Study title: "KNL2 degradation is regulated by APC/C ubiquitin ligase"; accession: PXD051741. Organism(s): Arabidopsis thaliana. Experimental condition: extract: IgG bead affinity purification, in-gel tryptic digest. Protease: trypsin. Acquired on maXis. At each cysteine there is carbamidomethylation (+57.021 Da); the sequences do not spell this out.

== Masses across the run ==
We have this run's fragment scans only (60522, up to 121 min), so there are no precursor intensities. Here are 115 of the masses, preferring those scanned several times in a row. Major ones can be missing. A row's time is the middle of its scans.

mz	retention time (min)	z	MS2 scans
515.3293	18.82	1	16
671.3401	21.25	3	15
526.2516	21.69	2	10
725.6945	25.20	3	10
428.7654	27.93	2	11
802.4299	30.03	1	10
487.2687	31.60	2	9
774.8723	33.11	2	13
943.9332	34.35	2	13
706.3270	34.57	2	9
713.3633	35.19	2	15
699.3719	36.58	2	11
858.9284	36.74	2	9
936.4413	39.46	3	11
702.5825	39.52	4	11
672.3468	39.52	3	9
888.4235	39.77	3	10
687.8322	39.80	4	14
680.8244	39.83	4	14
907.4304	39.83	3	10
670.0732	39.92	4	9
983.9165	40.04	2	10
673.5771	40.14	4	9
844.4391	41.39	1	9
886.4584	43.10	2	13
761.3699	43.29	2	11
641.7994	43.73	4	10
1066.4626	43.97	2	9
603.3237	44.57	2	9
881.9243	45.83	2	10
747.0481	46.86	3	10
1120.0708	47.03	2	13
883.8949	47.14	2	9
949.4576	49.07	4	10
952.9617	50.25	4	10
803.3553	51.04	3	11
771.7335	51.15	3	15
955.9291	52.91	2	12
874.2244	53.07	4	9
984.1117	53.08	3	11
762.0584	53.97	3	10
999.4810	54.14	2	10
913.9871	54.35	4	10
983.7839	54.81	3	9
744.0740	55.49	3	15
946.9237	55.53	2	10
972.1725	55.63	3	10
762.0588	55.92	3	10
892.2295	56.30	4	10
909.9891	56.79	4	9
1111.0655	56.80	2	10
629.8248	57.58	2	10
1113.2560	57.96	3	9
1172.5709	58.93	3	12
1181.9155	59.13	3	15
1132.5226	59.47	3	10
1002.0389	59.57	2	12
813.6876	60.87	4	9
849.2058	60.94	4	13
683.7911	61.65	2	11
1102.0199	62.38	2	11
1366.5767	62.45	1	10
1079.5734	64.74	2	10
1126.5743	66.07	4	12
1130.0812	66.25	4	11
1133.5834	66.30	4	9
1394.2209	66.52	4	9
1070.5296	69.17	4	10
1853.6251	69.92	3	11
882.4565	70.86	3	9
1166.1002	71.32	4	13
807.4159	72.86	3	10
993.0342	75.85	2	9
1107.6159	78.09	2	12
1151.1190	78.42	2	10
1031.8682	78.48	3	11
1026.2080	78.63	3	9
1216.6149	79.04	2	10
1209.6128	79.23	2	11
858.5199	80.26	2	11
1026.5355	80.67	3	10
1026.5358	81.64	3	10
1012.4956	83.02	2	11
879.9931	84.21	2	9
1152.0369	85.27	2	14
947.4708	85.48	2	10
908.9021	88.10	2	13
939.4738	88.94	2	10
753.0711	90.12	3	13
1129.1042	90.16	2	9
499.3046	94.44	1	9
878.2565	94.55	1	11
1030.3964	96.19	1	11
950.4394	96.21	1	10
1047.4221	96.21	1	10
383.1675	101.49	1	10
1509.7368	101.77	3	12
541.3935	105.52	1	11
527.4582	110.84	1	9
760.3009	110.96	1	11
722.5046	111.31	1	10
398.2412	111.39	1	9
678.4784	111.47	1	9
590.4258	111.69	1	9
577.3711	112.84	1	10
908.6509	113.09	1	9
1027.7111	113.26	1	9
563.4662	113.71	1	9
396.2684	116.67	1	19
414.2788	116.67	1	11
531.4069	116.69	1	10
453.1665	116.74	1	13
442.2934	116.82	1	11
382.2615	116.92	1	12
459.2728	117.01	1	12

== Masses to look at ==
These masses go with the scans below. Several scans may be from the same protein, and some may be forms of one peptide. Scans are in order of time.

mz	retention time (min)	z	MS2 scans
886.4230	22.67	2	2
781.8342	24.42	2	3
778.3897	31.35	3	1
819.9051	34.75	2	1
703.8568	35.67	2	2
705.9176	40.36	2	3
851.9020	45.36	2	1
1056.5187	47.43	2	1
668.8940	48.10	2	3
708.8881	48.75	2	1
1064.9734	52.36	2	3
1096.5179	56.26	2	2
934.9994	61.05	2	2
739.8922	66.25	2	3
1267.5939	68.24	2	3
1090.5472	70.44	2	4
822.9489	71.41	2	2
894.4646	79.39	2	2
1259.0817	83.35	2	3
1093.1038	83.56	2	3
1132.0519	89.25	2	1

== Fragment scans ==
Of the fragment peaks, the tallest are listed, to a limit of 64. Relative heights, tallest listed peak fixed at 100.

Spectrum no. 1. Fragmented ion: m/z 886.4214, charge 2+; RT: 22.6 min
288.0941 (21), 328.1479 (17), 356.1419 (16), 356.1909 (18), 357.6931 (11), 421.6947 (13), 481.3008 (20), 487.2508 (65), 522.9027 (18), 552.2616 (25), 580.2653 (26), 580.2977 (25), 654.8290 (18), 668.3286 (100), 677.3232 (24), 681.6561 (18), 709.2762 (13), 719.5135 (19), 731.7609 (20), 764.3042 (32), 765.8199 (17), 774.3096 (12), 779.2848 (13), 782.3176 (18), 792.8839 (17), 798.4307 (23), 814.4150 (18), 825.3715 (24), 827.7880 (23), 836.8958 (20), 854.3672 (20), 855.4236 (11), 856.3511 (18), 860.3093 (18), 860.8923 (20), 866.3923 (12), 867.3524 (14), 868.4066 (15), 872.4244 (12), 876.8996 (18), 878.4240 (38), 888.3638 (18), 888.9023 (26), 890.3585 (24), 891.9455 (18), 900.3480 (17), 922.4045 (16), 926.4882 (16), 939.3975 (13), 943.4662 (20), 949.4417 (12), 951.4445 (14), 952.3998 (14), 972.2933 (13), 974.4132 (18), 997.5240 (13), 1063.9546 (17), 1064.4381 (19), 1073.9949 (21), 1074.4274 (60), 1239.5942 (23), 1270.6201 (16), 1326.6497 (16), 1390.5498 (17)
Possible peptides: {"TSSQNGAEAQTPLPQDK": "highly likely, 90%"}
Matched peaks:
487.2508,y4
798.4307,y7
974.4132,b10
926.4882,y8
997.5240,y9

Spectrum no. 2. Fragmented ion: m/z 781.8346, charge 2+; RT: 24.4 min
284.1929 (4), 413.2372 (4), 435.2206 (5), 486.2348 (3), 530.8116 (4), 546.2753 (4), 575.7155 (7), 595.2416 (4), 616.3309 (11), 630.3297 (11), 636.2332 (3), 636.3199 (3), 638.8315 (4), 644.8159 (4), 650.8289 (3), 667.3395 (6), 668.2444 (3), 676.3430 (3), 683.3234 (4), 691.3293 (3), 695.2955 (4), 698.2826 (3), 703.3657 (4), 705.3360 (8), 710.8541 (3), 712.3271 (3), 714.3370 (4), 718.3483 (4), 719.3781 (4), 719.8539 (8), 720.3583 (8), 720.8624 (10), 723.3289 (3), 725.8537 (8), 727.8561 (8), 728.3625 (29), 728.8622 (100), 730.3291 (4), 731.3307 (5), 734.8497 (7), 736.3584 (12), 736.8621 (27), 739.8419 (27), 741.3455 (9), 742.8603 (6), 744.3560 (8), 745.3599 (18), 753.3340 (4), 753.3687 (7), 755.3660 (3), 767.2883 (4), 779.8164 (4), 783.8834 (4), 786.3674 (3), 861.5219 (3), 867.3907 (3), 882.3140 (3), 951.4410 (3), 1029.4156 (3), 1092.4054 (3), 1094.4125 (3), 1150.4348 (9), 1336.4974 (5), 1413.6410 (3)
Possible peptides: {"LLGEGPNDGDGDM(ox)EK": "highly likely, 90%"}
Matched peaks:
1150.4348,y11
575.7155,y11++
1336.4974,y13
595.2416,y5
767.2883,y7
413.2372,b4
284.1929,b3
1029.4156,y10-CH4SO
882.3140,y8

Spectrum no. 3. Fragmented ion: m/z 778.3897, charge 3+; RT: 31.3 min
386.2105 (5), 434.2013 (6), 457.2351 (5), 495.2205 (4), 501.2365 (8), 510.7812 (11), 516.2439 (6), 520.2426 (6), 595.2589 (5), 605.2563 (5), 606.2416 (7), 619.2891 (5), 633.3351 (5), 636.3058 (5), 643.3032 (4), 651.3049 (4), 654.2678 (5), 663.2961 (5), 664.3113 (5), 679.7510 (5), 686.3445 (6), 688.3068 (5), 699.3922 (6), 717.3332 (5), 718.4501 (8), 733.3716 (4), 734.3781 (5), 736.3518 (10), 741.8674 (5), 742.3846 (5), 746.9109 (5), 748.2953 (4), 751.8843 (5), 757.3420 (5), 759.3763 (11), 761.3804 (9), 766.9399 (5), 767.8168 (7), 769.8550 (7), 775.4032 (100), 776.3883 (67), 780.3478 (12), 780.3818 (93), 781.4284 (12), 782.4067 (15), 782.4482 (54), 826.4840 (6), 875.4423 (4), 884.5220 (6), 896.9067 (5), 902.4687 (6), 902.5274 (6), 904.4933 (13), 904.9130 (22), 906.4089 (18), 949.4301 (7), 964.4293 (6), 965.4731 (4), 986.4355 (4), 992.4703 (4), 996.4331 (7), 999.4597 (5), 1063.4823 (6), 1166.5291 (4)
Possible peptides: unidentified

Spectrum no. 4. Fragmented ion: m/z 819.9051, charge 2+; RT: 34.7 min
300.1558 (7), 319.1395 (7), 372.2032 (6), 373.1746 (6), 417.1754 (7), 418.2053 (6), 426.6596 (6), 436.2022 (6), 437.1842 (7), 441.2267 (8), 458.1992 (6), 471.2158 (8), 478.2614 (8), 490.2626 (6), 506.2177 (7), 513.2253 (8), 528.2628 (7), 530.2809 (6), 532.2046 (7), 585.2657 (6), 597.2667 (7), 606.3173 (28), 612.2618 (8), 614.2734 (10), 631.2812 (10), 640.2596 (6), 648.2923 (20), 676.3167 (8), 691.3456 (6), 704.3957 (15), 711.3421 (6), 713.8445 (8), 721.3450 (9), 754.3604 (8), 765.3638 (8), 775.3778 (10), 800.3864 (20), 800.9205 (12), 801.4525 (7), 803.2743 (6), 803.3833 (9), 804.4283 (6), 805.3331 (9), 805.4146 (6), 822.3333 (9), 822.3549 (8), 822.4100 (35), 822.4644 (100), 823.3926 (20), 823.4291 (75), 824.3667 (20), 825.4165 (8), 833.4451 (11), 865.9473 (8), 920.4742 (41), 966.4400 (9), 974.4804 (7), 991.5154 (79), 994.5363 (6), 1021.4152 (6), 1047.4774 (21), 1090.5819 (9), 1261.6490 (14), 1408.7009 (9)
Possible peptides: {"TEFGNVASQVQTTTR": "almost certain, 99%"}
Matched peaks:
991.5154,y9
920.4742,y8
606.3173,y5
648.2923,b6
1261.6490,y12
833.4451,y7
1408.7009,y13
1090.5819,y10
478.2614,y4
974.4804,y9-NH3
417.1754,b4-H2O
532.2046,b5-NH3
319.1395,int(FGN)
418.2053,int(FGNV)

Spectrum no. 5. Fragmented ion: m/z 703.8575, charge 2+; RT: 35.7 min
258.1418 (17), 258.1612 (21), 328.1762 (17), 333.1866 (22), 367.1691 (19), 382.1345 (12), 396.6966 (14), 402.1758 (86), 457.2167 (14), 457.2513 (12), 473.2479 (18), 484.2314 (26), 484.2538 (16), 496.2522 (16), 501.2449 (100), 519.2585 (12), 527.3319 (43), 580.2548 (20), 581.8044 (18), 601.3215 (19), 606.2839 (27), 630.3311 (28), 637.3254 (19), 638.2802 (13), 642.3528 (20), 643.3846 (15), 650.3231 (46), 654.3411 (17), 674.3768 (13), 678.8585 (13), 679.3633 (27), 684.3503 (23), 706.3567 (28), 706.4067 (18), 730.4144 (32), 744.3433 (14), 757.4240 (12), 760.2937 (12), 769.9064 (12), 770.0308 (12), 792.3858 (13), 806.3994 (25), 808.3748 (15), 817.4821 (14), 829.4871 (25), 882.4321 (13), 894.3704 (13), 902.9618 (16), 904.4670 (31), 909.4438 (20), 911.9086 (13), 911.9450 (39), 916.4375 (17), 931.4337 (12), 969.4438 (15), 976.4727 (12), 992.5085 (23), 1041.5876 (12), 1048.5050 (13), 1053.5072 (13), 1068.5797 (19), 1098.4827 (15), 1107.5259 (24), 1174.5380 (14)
Possible peptides: {"LSVDSVTVSADGTR": "highly likely, 90%"}
Matched peaks:
501.2449,y5-H2O
606.2839,y6
484.2314,b5-H2O
806.3994,y8
1107.5259,y11
684.3503,b7-H2O
992.5085,y10
333.1866,y3
258.1612,y2-H2O
601.3215,b6
519.2585,y5

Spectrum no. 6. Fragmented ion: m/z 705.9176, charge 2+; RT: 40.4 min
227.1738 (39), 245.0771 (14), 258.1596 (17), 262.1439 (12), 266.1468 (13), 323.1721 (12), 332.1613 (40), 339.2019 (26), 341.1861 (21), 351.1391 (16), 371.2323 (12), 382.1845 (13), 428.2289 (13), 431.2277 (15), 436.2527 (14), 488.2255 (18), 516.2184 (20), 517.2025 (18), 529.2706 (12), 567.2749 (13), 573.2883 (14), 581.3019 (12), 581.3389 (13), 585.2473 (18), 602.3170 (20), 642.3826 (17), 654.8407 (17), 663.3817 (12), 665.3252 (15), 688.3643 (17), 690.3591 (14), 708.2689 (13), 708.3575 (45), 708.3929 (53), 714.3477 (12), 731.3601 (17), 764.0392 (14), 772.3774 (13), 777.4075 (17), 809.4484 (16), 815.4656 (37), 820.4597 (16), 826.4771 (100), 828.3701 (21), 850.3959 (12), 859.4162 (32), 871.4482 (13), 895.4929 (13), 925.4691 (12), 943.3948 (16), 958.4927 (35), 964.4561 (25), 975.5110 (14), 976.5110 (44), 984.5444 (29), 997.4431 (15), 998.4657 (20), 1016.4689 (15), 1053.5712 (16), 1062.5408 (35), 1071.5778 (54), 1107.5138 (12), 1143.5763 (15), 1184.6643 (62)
Possible peptides: {"IIISGTPIQNNLK": "highly likely, 90%"}
Matched peaks:
826.4771,y7
1184.6643,y11
1071.5778,y10
227.1738,b2
984.5444,y9
339.2019,int(PIQ)
1053.5712,y10-H2O
809.4484,y7-NH3

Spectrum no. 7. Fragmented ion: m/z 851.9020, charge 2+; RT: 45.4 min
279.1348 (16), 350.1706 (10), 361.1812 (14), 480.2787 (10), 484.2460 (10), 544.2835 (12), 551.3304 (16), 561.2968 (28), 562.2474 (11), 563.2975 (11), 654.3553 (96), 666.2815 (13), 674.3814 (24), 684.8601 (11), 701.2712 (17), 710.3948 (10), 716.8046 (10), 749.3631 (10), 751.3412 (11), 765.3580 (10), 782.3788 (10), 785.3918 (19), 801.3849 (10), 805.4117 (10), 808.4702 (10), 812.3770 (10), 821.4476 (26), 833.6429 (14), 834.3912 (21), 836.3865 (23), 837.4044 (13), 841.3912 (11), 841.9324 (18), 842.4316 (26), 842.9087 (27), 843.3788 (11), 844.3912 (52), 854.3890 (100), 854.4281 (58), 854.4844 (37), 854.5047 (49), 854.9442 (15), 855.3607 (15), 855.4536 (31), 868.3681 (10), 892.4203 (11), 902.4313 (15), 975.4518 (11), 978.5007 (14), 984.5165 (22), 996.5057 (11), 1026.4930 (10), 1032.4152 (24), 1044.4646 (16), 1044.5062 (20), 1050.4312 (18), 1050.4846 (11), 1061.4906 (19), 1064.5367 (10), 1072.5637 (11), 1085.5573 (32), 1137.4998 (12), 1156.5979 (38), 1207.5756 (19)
Possible peptides: {"ESDSQATYFITVGER": "almost certain, 99%"}
Matched peaks:
1156.5979,y10
1085.5573,y9
561.2968,y5
821.4476,y7
674.3814,y6
984.5165,y8
701.2712,b7-H2O
361.1812,y3
843.3788,precursor-NH3++
484.2460,y8-NH3++

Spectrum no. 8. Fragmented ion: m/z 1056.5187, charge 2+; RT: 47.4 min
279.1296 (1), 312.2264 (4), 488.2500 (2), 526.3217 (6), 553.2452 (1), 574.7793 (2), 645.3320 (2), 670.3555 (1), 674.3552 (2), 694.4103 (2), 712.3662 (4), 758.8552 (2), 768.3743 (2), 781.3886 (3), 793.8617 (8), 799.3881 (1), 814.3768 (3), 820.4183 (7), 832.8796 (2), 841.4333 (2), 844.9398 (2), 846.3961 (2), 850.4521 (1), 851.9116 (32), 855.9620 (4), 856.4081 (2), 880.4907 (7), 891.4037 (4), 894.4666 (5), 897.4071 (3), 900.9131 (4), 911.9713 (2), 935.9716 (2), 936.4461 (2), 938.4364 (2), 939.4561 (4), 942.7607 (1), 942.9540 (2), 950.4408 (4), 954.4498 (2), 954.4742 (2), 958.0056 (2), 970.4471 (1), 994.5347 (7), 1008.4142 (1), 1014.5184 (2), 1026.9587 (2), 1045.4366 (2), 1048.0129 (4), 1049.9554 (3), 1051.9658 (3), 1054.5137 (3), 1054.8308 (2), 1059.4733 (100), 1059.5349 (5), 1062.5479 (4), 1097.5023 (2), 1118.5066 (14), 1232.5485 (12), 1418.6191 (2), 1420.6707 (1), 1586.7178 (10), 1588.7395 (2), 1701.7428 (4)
Possible peptides: {"VIVVDPAWNPSTDNQSVDR": "highly likely, 90%"}
Matched peaks:
1118.5066,y10
1232.5485,y11
1586.7178,y14
793.8617,y14++
994.5347,b9
880.4907,b8
526.3217,b5
950.4408,y17++
1701.7428,y15
1048.0129,precursor-NH3++
900.9131,y16++
312.2264,b3
694.4103,b7
1418.6191,y12

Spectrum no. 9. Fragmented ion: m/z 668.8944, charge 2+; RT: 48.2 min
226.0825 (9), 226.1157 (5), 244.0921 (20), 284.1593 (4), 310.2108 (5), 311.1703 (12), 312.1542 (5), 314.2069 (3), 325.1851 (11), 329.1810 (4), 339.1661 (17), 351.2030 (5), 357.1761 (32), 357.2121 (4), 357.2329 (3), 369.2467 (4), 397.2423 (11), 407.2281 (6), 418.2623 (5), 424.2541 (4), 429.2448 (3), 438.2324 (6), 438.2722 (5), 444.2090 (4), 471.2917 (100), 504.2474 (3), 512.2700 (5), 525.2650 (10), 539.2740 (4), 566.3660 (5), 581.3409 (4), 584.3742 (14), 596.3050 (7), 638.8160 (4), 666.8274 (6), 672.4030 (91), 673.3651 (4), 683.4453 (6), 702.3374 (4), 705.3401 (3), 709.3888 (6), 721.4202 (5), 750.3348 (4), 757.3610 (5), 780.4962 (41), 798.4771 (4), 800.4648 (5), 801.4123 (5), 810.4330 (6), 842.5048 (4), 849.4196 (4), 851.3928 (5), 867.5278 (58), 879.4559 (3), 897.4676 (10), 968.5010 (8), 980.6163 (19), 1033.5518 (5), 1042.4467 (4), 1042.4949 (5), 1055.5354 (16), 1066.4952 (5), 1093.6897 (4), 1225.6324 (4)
Possible peptides: {"ENLISPVLPQVK": "almost certain, 99%"}
Matched peaks:
471.2917,y4
867.5278,y8
780.4962,y7
357.1761,b3
244.0921,b2
980.6163,y9
339.1661,b3-H2O
584.3742,y5
325.1851,int(PQV)
397.2423,int(ISPV)
226.0825,b2-H2O
683.4453,y6
310.2108,int(PVL)
438.2722,int(VLPQ)
329.1810,a3
284.1593,int(SPV)
357.2121,y3-NH3
1093.6897,y10
314.2069,int(LIS)

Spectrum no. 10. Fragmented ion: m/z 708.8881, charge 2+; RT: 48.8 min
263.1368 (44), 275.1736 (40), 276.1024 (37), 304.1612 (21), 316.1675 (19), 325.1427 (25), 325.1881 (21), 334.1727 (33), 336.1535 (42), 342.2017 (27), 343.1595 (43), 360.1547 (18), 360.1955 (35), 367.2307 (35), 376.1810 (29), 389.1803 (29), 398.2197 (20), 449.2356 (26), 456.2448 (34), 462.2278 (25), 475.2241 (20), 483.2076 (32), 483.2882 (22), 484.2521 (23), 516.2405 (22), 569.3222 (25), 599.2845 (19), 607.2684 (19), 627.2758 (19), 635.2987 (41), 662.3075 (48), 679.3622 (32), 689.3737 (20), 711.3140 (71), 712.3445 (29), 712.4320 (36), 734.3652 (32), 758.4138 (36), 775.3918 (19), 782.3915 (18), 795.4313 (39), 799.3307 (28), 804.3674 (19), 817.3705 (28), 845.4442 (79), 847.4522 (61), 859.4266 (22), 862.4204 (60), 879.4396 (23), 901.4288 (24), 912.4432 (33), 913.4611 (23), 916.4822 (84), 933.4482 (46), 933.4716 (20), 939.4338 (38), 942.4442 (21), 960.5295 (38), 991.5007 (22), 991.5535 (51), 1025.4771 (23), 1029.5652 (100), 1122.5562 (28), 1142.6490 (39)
Possible peptides: {"NDILIIVGETGSGK picked at isotope +1": "highly likely, 85%"}
Matched peaks:
847.4522,y9
343.1595,b3
635.2987,y7
960.5295,y10
456.2448,b4
734.3652,y8
449.2356,y5
569.3222,b5

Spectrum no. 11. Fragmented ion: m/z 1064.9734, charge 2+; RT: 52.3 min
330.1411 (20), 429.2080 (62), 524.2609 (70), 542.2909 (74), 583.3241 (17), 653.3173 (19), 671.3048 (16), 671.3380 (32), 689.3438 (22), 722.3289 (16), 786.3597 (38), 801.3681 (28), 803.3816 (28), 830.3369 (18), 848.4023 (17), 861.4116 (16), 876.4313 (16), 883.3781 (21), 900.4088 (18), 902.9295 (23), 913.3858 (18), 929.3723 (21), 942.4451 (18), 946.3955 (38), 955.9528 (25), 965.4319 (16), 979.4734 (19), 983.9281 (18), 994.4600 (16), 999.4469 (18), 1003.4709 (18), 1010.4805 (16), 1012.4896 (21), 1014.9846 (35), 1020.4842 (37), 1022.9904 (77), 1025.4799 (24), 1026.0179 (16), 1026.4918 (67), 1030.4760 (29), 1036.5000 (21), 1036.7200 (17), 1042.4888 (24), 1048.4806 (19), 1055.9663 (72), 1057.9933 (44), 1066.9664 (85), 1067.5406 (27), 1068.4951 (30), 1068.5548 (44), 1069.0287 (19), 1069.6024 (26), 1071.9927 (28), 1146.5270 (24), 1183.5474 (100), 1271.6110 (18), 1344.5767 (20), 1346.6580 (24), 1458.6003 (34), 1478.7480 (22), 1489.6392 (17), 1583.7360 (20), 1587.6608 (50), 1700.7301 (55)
Possible peptides: {"NSQVLEDCPGDLNYWYR": "almost certain, 99%"}
Matched peaks:
1183.5474,y9
542.2909,b5
1055.9663,precursor-H2O++
524.2609,y3
429.2080,b4
1700.7301,y13
1587.6608,y12
946.3955,b8
786.3597,b7
1458.6003,y11
671.3380,b6
1068.4951,y8-H2O
801.3681,y5
929.3723,b8-NH3
330.1411,b3
653.3173,b6-H2O
999.4469,y16-NH3++
900.4088,y14++

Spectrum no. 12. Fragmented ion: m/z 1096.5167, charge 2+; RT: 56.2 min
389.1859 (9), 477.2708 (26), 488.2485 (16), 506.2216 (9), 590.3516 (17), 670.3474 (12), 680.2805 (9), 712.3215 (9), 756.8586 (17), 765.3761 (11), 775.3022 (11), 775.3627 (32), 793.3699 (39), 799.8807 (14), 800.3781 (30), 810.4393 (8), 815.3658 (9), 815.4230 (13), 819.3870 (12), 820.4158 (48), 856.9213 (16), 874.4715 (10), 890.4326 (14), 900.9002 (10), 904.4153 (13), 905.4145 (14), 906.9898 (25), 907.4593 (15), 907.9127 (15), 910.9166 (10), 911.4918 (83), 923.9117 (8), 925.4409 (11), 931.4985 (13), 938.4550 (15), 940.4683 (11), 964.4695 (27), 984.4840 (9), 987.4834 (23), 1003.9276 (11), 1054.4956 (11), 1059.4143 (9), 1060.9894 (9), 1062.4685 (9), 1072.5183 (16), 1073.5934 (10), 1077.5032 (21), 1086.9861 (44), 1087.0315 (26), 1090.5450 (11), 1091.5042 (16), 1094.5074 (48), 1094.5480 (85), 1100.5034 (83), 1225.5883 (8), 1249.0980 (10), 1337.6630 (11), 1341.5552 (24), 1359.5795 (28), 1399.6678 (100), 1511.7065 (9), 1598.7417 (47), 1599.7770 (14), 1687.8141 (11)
Possible peptides: {"GGEVYSSLPSLDGDSPDLDIR": "highly likely, 90%"}
Matched peaks:
1399.6678,y13
793.3699,b8
775.3627,b8-H2O
987.4834,y9
1072.5183,b11-H2O
890.4326,b9
1599.7770,y15
815.4230,y7
765.3761,a8
925.4409,y17++
1090.5450,b11
680.2805,b7
506.2216,b5

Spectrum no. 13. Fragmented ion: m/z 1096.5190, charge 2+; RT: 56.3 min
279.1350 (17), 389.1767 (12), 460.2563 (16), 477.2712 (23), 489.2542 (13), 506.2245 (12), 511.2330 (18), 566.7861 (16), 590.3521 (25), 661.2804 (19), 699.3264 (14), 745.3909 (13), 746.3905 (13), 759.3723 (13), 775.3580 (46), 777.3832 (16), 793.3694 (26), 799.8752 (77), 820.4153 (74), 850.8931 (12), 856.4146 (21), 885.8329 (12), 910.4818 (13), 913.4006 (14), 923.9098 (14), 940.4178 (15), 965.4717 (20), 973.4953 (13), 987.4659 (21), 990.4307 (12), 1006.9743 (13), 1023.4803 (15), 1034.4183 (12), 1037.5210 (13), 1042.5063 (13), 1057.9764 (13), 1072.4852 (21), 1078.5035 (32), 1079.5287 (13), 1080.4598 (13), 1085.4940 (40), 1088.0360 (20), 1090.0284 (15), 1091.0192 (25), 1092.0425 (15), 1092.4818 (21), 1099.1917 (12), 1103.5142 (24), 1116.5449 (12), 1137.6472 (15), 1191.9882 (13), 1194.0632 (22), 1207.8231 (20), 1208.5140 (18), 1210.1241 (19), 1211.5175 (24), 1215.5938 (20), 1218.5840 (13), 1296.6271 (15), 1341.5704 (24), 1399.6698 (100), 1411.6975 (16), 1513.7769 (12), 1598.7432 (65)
Same precursor as scan 12 and at about the same time. The peaks in common include scan 12's b5, b8, y9 and y13.
Possible peptides: {"GGEVYSSLPSLDGDSPDLDIR": "about even, 60%"}
Matched peaks:
1399.6698,y13
775.3580,b8-H2O
1085.4940,y10-NH3
793.3694,b8
987.4659,y9
1215.5938,y11
506.2245,b5

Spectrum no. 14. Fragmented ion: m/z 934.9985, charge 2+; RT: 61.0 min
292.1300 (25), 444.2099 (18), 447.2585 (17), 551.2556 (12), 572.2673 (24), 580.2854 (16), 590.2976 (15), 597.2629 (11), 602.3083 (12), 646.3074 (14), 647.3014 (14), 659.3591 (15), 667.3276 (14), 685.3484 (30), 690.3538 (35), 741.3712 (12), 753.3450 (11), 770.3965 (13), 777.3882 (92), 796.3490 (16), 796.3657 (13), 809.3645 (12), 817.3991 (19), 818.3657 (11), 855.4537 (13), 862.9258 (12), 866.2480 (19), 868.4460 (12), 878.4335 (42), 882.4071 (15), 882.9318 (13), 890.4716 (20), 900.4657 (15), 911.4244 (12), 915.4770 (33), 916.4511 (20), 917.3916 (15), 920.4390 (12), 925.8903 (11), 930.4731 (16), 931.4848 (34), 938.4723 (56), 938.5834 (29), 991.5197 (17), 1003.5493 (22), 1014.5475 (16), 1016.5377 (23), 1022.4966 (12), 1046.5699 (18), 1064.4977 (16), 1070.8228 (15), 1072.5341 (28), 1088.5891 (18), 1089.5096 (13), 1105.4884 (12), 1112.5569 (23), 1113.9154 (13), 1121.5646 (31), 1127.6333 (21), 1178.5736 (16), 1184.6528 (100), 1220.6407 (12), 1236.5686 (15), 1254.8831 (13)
Possible peptides: {"AAETAQLGLVYDYTLLK": "highly likely, 90%"}
Matched peaks:
1184.6528,y10
915.4770,y7
685.3484,b7
572.2673,b6
1127.6333,y9
890.4716,y16-H2O++
444.2099,b5
1014.5475,y8
855.4537,b9

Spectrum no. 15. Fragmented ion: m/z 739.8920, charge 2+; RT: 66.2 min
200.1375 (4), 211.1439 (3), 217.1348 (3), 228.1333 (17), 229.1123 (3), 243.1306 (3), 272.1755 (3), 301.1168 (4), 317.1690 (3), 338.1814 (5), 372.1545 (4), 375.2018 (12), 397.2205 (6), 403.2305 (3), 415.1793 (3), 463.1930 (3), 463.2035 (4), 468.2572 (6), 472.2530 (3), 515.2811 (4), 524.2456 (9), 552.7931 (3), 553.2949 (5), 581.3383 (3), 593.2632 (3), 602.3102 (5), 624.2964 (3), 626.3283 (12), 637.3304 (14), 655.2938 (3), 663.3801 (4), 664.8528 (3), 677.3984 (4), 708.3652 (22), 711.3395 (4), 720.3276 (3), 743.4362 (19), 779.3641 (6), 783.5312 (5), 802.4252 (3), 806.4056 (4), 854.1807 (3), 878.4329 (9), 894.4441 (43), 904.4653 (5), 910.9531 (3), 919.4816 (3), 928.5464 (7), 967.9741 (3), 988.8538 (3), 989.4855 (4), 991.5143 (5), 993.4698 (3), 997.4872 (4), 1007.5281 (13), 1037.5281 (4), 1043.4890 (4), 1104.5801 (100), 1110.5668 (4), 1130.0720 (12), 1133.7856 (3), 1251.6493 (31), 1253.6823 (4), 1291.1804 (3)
Possible peptides: {"NIFPIWALGEYR": "almost certain, 99%"}
Matched peaks:
1104.5801,y9
894.4441,y7
1251.6493,y10
708.3652,y6
228.1333,b2
637.3304,y5
1007.5281,y8
626.3283,y10++
375.2018,b3
524.2456,y4
397.2205,int(PIW)
468.2572,int(PIWA)
338.1814,y2
200.1375,a2
211.1439,int(PI)
472.2530,b4
552.7931,y9++

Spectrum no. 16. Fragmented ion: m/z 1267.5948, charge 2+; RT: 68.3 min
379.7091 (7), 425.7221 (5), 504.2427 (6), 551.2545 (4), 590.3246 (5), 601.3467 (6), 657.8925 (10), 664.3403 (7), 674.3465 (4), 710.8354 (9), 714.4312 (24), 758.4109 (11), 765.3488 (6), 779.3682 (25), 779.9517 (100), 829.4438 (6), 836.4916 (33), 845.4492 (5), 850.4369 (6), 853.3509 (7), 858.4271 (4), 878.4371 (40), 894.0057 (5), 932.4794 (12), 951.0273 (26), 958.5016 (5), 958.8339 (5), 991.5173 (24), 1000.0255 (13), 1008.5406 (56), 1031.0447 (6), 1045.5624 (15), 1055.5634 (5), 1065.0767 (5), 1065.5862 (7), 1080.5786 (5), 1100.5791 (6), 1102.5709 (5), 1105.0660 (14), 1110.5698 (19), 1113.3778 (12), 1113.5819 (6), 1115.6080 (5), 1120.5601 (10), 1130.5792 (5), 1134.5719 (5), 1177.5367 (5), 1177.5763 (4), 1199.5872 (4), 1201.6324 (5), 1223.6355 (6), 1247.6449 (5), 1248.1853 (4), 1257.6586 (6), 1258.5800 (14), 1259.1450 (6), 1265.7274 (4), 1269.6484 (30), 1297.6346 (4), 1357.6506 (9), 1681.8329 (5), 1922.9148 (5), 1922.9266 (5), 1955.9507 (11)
Possible peptides: {"QFWEFDPNLGTPEDLAAVEEAR": "about even, 60%"}
Matched peaks:
1258.5800,precursor-H2O++
1357.6506,y13
853.3509,b6
504.2427,y4
1177.5367,b9
1681.8329,y16
674.3465,y6
1199.5872,y11

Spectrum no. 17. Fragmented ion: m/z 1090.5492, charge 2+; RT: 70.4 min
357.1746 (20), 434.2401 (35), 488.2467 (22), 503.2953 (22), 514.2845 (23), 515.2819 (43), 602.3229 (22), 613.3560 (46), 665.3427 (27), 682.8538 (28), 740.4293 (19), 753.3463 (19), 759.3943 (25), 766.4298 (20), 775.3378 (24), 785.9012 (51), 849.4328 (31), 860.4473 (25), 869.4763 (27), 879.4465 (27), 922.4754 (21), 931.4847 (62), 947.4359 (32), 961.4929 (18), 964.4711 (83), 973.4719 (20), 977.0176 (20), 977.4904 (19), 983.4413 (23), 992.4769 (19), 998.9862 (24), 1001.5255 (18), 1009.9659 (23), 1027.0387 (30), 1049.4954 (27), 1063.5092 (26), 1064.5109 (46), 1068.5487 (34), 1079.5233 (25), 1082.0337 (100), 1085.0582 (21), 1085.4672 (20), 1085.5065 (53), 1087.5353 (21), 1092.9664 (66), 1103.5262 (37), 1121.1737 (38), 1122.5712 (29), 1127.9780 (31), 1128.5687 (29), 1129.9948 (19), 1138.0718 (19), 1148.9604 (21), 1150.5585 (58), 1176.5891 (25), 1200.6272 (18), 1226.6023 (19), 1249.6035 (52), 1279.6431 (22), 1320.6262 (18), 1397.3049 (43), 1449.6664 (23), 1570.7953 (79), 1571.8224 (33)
Possible peptides: {"FLGDEEQFLAVATNLEEVR": "highly likely, 90%"}
Matched peaks:
1082.0337,precursor-NH3++
931.4847,y8
1150.5585,b10
1249.6035,b11
759.3943,y6
860.4473,y7
1079.5233,b9
1320.6262,b12

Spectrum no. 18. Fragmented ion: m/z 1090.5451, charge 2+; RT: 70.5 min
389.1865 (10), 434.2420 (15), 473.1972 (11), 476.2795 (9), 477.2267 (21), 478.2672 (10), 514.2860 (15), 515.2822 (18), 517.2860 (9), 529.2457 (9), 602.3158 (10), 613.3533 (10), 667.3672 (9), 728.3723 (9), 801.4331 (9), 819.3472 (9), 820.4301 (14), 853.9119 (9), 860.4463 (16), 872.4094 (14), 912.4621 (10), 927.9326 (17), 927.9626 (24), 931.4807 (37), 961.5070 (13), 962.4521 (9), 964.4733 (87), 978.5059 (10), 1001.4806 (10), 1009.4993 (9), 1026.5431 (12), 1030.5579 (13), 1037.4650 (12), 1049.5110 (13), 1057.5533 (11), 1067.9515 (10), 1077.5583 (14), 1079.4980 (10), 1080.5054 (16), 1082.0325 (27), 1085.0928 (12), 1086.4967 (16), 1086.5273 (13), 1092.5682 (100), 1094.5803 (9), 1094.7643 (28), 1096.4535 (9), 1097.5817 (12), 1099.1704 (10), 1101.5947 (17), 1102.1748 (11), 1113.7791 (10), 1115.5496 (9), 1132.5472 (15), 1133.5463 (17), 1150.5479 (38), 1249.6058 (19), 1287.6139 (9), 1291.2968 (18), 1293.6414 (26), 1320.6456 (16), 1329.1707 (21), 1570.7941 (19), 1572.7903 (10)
The same precursor as scan 17 and at about the same time. Recurring here: scan 17's b10, b11, b12, y7 and y8.
Possible peptides: {"FLGDEEQFLAVATNLEEVR": "highly likely, 90%"}
Matched peaks:
1150.5479,b10
931.4807,y8
1082.0325,precursor-NH3++
1249.6058,b11
1101.5947,y10
1133.5463,b10-H2O M+1
1320.6456,b12
860.4463,y7
1132.5472,b10-H2O
1030.5579,y9
1079.4980,b9
819.3472,b7

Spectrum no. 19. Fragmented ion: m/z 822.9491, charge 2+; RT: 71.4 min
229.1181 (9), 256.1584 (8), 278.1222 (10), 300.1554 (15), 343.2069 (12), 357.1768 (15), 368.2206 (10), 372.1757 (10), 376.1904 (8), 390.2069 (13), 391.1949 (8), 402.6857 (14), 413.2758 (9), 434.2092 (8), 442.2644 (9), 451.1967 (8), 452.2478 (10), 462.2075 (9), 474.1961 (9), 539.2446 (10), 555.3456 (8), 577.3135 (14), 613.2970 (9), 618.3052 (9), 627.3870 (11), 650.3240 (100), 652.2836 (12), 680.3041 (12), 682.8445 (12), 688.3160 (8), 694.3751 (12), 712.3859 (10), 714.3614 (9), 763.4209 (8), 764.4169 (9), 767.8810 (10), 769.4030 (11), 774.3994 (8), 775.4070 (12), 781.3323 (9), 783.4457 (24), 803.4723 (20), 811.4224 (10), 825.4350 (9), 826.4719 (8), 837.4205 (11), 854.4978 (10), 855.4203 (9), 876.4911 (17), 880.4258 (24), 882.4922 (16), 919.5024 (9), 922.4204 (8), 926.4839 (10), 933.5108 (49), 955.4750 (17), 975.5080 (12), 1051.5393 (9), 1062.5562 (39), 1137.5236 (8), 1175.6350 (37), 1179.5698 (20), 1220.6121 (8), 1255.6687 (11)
Possible peptides: {"GIGELLEGLIPYSQR": "almost certain, 99%"}
Matched peaks:
650.3240,y5
933.5108,y8
1062.5562,y9
1175.6350,y10
876.4911,y7
882.4922,b9
300.1554,int(IGE)
357.1768,b4
390.2069,y3
694.3751,b7-H2O
769.4030,b8
452.2478,b5-H2O
854.4978,a9
712.3859,b7

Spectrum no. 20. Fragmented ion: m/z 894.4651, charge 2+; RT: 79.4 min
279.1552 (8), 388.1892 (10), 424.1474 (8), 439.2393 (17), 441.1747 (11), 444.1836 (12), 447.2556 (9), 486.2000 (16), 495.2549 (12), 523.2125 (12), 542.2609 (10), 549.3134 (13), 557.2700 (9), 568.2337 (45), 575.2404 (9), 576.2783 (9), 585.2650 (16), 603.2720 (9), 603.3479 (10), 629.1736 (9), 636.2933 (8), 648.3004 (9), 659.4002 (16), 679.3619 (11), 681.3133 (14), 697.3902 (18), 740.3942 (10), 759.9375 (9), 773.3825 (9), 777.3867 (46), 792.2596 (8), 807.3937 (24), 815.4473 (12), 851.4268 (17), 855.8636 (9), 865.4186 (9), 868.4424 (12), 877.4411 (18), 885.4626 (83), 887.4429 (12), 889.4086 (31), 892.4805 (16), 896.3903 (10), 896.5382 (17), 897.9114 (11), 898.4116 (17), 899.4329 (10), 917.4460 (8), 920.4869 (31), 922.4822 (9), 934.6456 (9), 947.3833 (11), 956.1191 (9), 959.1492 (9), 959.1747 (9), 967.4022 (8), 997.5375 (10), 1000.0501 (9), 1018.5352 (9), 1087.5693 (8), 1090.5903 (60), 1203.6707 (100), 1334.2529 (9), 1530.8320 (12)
Possible peptides: {"QENNVLGILEELGFGR": "highly likely, 90%"}
Matched peaks:
1203.6707,y11
885.4626,precursor-H2O++
1090.5903,y10
568.2337,b5-NH3
920.4869,y8
807.3937,y7
851.4268,b8-NH3
486.2000,b4
585.2650,b5
681.3133,b6-NH3
549.3134,y5
1530.8320,y14
868.4424,b8
557.2700,a5

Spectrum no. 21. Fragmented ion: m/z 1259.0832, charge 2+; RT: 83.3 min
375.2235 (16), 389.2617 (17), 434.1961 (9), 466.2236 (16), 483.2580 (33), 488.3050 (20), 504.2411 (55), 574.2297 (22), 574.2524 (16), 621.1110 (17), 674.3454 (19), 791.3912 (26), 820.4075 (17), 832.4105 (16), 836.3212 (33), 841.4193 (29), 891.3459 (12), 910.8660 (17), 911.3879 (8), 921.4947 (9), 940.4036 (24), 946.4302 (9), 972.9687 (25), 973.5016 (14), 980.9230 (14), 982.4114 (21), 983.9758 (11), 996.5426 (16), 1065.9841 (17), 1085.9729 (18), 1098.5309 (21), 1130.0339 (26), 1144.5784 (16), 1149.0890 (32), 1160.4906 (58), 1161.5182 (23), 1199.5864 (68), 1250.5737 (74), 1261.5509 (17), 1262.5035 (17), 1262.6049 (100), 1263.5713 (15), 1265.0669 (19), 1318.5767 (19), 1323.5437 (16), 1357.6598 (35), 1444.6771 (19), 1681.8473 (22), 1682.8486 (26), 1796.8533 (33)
Possible peptides: {"(pyro)-QFWEFDPNLGTPEDLAAVEEAR": "highly likely, 90%"}
Matched peaks:
1250.5737,precursor-NH3++
1199.5864,y11
1160.4906,b9
504.2411,y4
1357.6598,y13
1796.8533,y17
836.3212,b6
483.2580,int(PNLGT)
841.4193,y16++
1682.8486,y16 M+1
1130.0339,y20++
574.2297,b4
1681.8473,y16
674.3454,y6
1318.5767,b11
832.4105,y16-H2O++
973.5016,y9

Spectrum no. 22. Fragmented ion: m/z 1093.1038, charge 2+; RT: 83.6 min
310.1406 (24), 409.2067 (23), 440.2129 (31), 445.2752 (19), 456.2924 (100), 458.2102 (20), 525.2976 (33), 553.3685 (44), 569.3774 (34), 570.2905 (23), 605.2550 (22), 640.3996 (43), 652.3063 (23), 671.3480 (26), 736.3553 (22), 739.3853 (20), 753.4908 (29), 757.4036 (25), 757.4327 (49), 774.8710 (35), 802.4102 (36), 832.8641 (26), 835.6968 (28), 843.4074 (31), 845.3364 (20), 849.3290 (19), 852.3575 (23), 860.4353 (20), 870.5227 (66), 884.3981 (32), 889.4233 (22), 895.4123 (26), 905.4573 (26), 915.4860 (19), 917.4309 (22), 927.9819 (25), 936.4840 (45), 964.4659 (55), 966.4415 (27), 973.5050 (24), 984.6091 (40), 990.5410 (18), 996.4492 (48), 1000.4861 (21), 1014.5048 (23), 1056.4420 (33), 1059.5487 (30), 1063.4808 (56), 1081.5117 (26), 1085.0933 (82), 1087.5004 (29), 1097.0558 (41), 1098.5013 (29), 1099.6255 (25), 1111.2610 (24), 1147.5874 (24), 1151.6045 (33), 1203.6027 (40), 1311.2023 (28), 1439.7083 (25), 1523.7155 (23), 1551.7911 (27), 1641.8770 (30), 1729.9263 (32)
Possible peptides: {"ALLFVDNSGADVILGMLPLAR": "highly likely, 90%"}
Matched peaks:
456.2924,y4
870.5227,y8
757.4327,y7
569.3774,y5
1729.9263,b17
1641.8770,y16
860.4353,b8
445.2752,b4

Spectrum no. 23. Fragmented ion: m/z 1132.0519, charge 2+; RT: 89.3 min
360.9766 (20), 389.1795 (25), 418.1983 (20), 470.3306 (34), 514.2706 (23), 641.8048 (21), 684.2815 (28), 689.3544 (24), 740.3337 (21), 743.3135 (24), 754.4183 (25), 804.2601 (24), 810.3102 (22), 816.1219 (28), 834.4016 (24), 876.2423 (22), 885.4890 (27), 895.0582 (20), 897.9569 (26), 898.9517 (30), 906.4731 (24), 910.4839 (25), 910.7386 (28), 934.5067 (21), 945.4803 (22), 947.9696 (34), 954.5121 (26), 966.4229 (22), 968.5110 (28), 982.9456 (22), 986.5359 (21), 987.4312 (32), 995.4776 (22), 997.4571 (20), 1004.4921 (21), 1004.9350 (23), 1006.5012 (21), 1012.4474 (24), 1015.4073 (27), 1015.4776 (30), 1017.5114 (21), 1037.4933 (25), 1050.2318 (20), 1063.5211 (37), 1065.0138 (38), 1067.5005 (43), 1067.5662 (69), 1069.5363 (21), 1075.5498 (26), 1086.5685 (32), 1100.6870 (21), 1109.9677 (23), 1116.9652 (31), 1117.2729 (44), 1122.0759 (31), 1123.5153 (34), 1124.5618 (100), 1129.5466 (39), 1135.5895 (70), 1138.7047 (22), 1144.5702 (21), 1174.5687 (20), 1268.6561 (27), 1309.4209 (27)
Possible peptides: unknown

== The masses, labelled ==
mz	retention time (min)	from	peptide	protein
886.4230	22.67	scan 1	TSSQNGAEAQTPLPQDK	SWI3C
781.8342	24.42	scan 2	LLGEGPNDGDGDM(ox)EK	CAS1
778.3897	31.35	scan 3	no label	-
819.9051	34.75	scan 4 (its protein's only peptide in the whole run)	TEFGNVASQVQTTTR	RID1 (rests on one peptide)
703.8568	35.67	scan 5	LSVDSVTVSADGTR	ARC6
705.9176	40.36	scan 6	IIISGTPIQNNLK	CHR24
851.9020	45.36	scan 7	ESDSQATYFITVGER	TOZ
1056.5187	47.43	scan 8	VIVVDPAWNPSTDNQSVDR	CHR24
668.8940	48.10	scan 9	ENLISPVLPQVK	CAS1
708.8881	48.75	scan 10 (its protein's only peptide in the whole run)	NDILIIVGETGSGK picked at isotope +1	RID1 (rests on one peptide)
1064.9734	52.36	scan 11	NSQVLEDCPGDLNYWYR	CAS1
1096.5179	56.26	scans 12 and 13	GGEVYSSLPSLDGDSPDLDIR	SWI3C
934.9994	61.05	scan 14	AAETAQLGLVYDYTLLK	ARC6
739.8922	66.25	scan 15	NIFPIWALGEYR	CAS1 (or a close relative)
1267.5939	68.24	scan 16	QFWEFDPNLGTPEDLAAVEEAR (uncertain)	CAS1, if the peptide is right
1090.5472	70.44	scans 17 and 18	FLGDEEQFLAVATNLEEVR	TOZ
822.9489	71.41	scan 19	GIGELLEGLIPYSQR	TOZ
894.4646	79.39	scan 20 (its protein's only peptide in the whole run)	QENNVLGILEELGFGR	F4M15.4 (rests on one peptide)
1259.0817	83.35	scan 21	(pyro)-QFWEFDPNLGTPEDLAAVEEAR	CAS1
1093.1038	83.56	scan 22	ALLFVDNSGADVILGMLPLAR	PANK2
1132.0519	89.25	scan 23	no label	-

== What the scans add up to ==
- Scans 1 and 12: 2 peptides of SWI/SNF complex subunit SWI3C (SWI3C, Q9XI07). These scans cover residues 315-335 and 562-578 of its 807 residues. Scan 13 may belong here too.
- Scans 2, 9, 11, 15 and 21: 5 peptides of Cycloartenol synthase (CAS1, P38605). These scans cover residues 24-45, 70-81, 186-200, 447-463 and 739-750 of its 759 residues. 1 of the peptides could also come from a close relative. Scan 16 may belong here too.
- Scans 4 and 10: 2 peptides of Pre-mRNA-splicing factor ATP-dependent RNA helicase DEAH10 (RID1, F4IE66). These scans cover residues 57-70 and 193-207 of its 717 residues.
- Scans 5 and 14: 2 peptides of Protein ACCUMULATION AND REPLICATION OF CHLOROPLASTS 6, chloroplastic (ARC6, Q9FIG9). These scans cover residues 719-749 of its 801 residues.
- Scans 6 and 8: 2 peptides of Protein CHROMATIN REMODELING 24 (CHR24, Q8W103). These scans cover residues 540-552 and 822-840 of its 1090 residues.
- Scans 7, 17, 18 and 19: 3 peptides of Protein TORMOZ EMBRYO DEFECTIVE (TOZ, Q9LFE2). These scans cover residues 264-278, 366-384 and 772-786 of its 876 residues.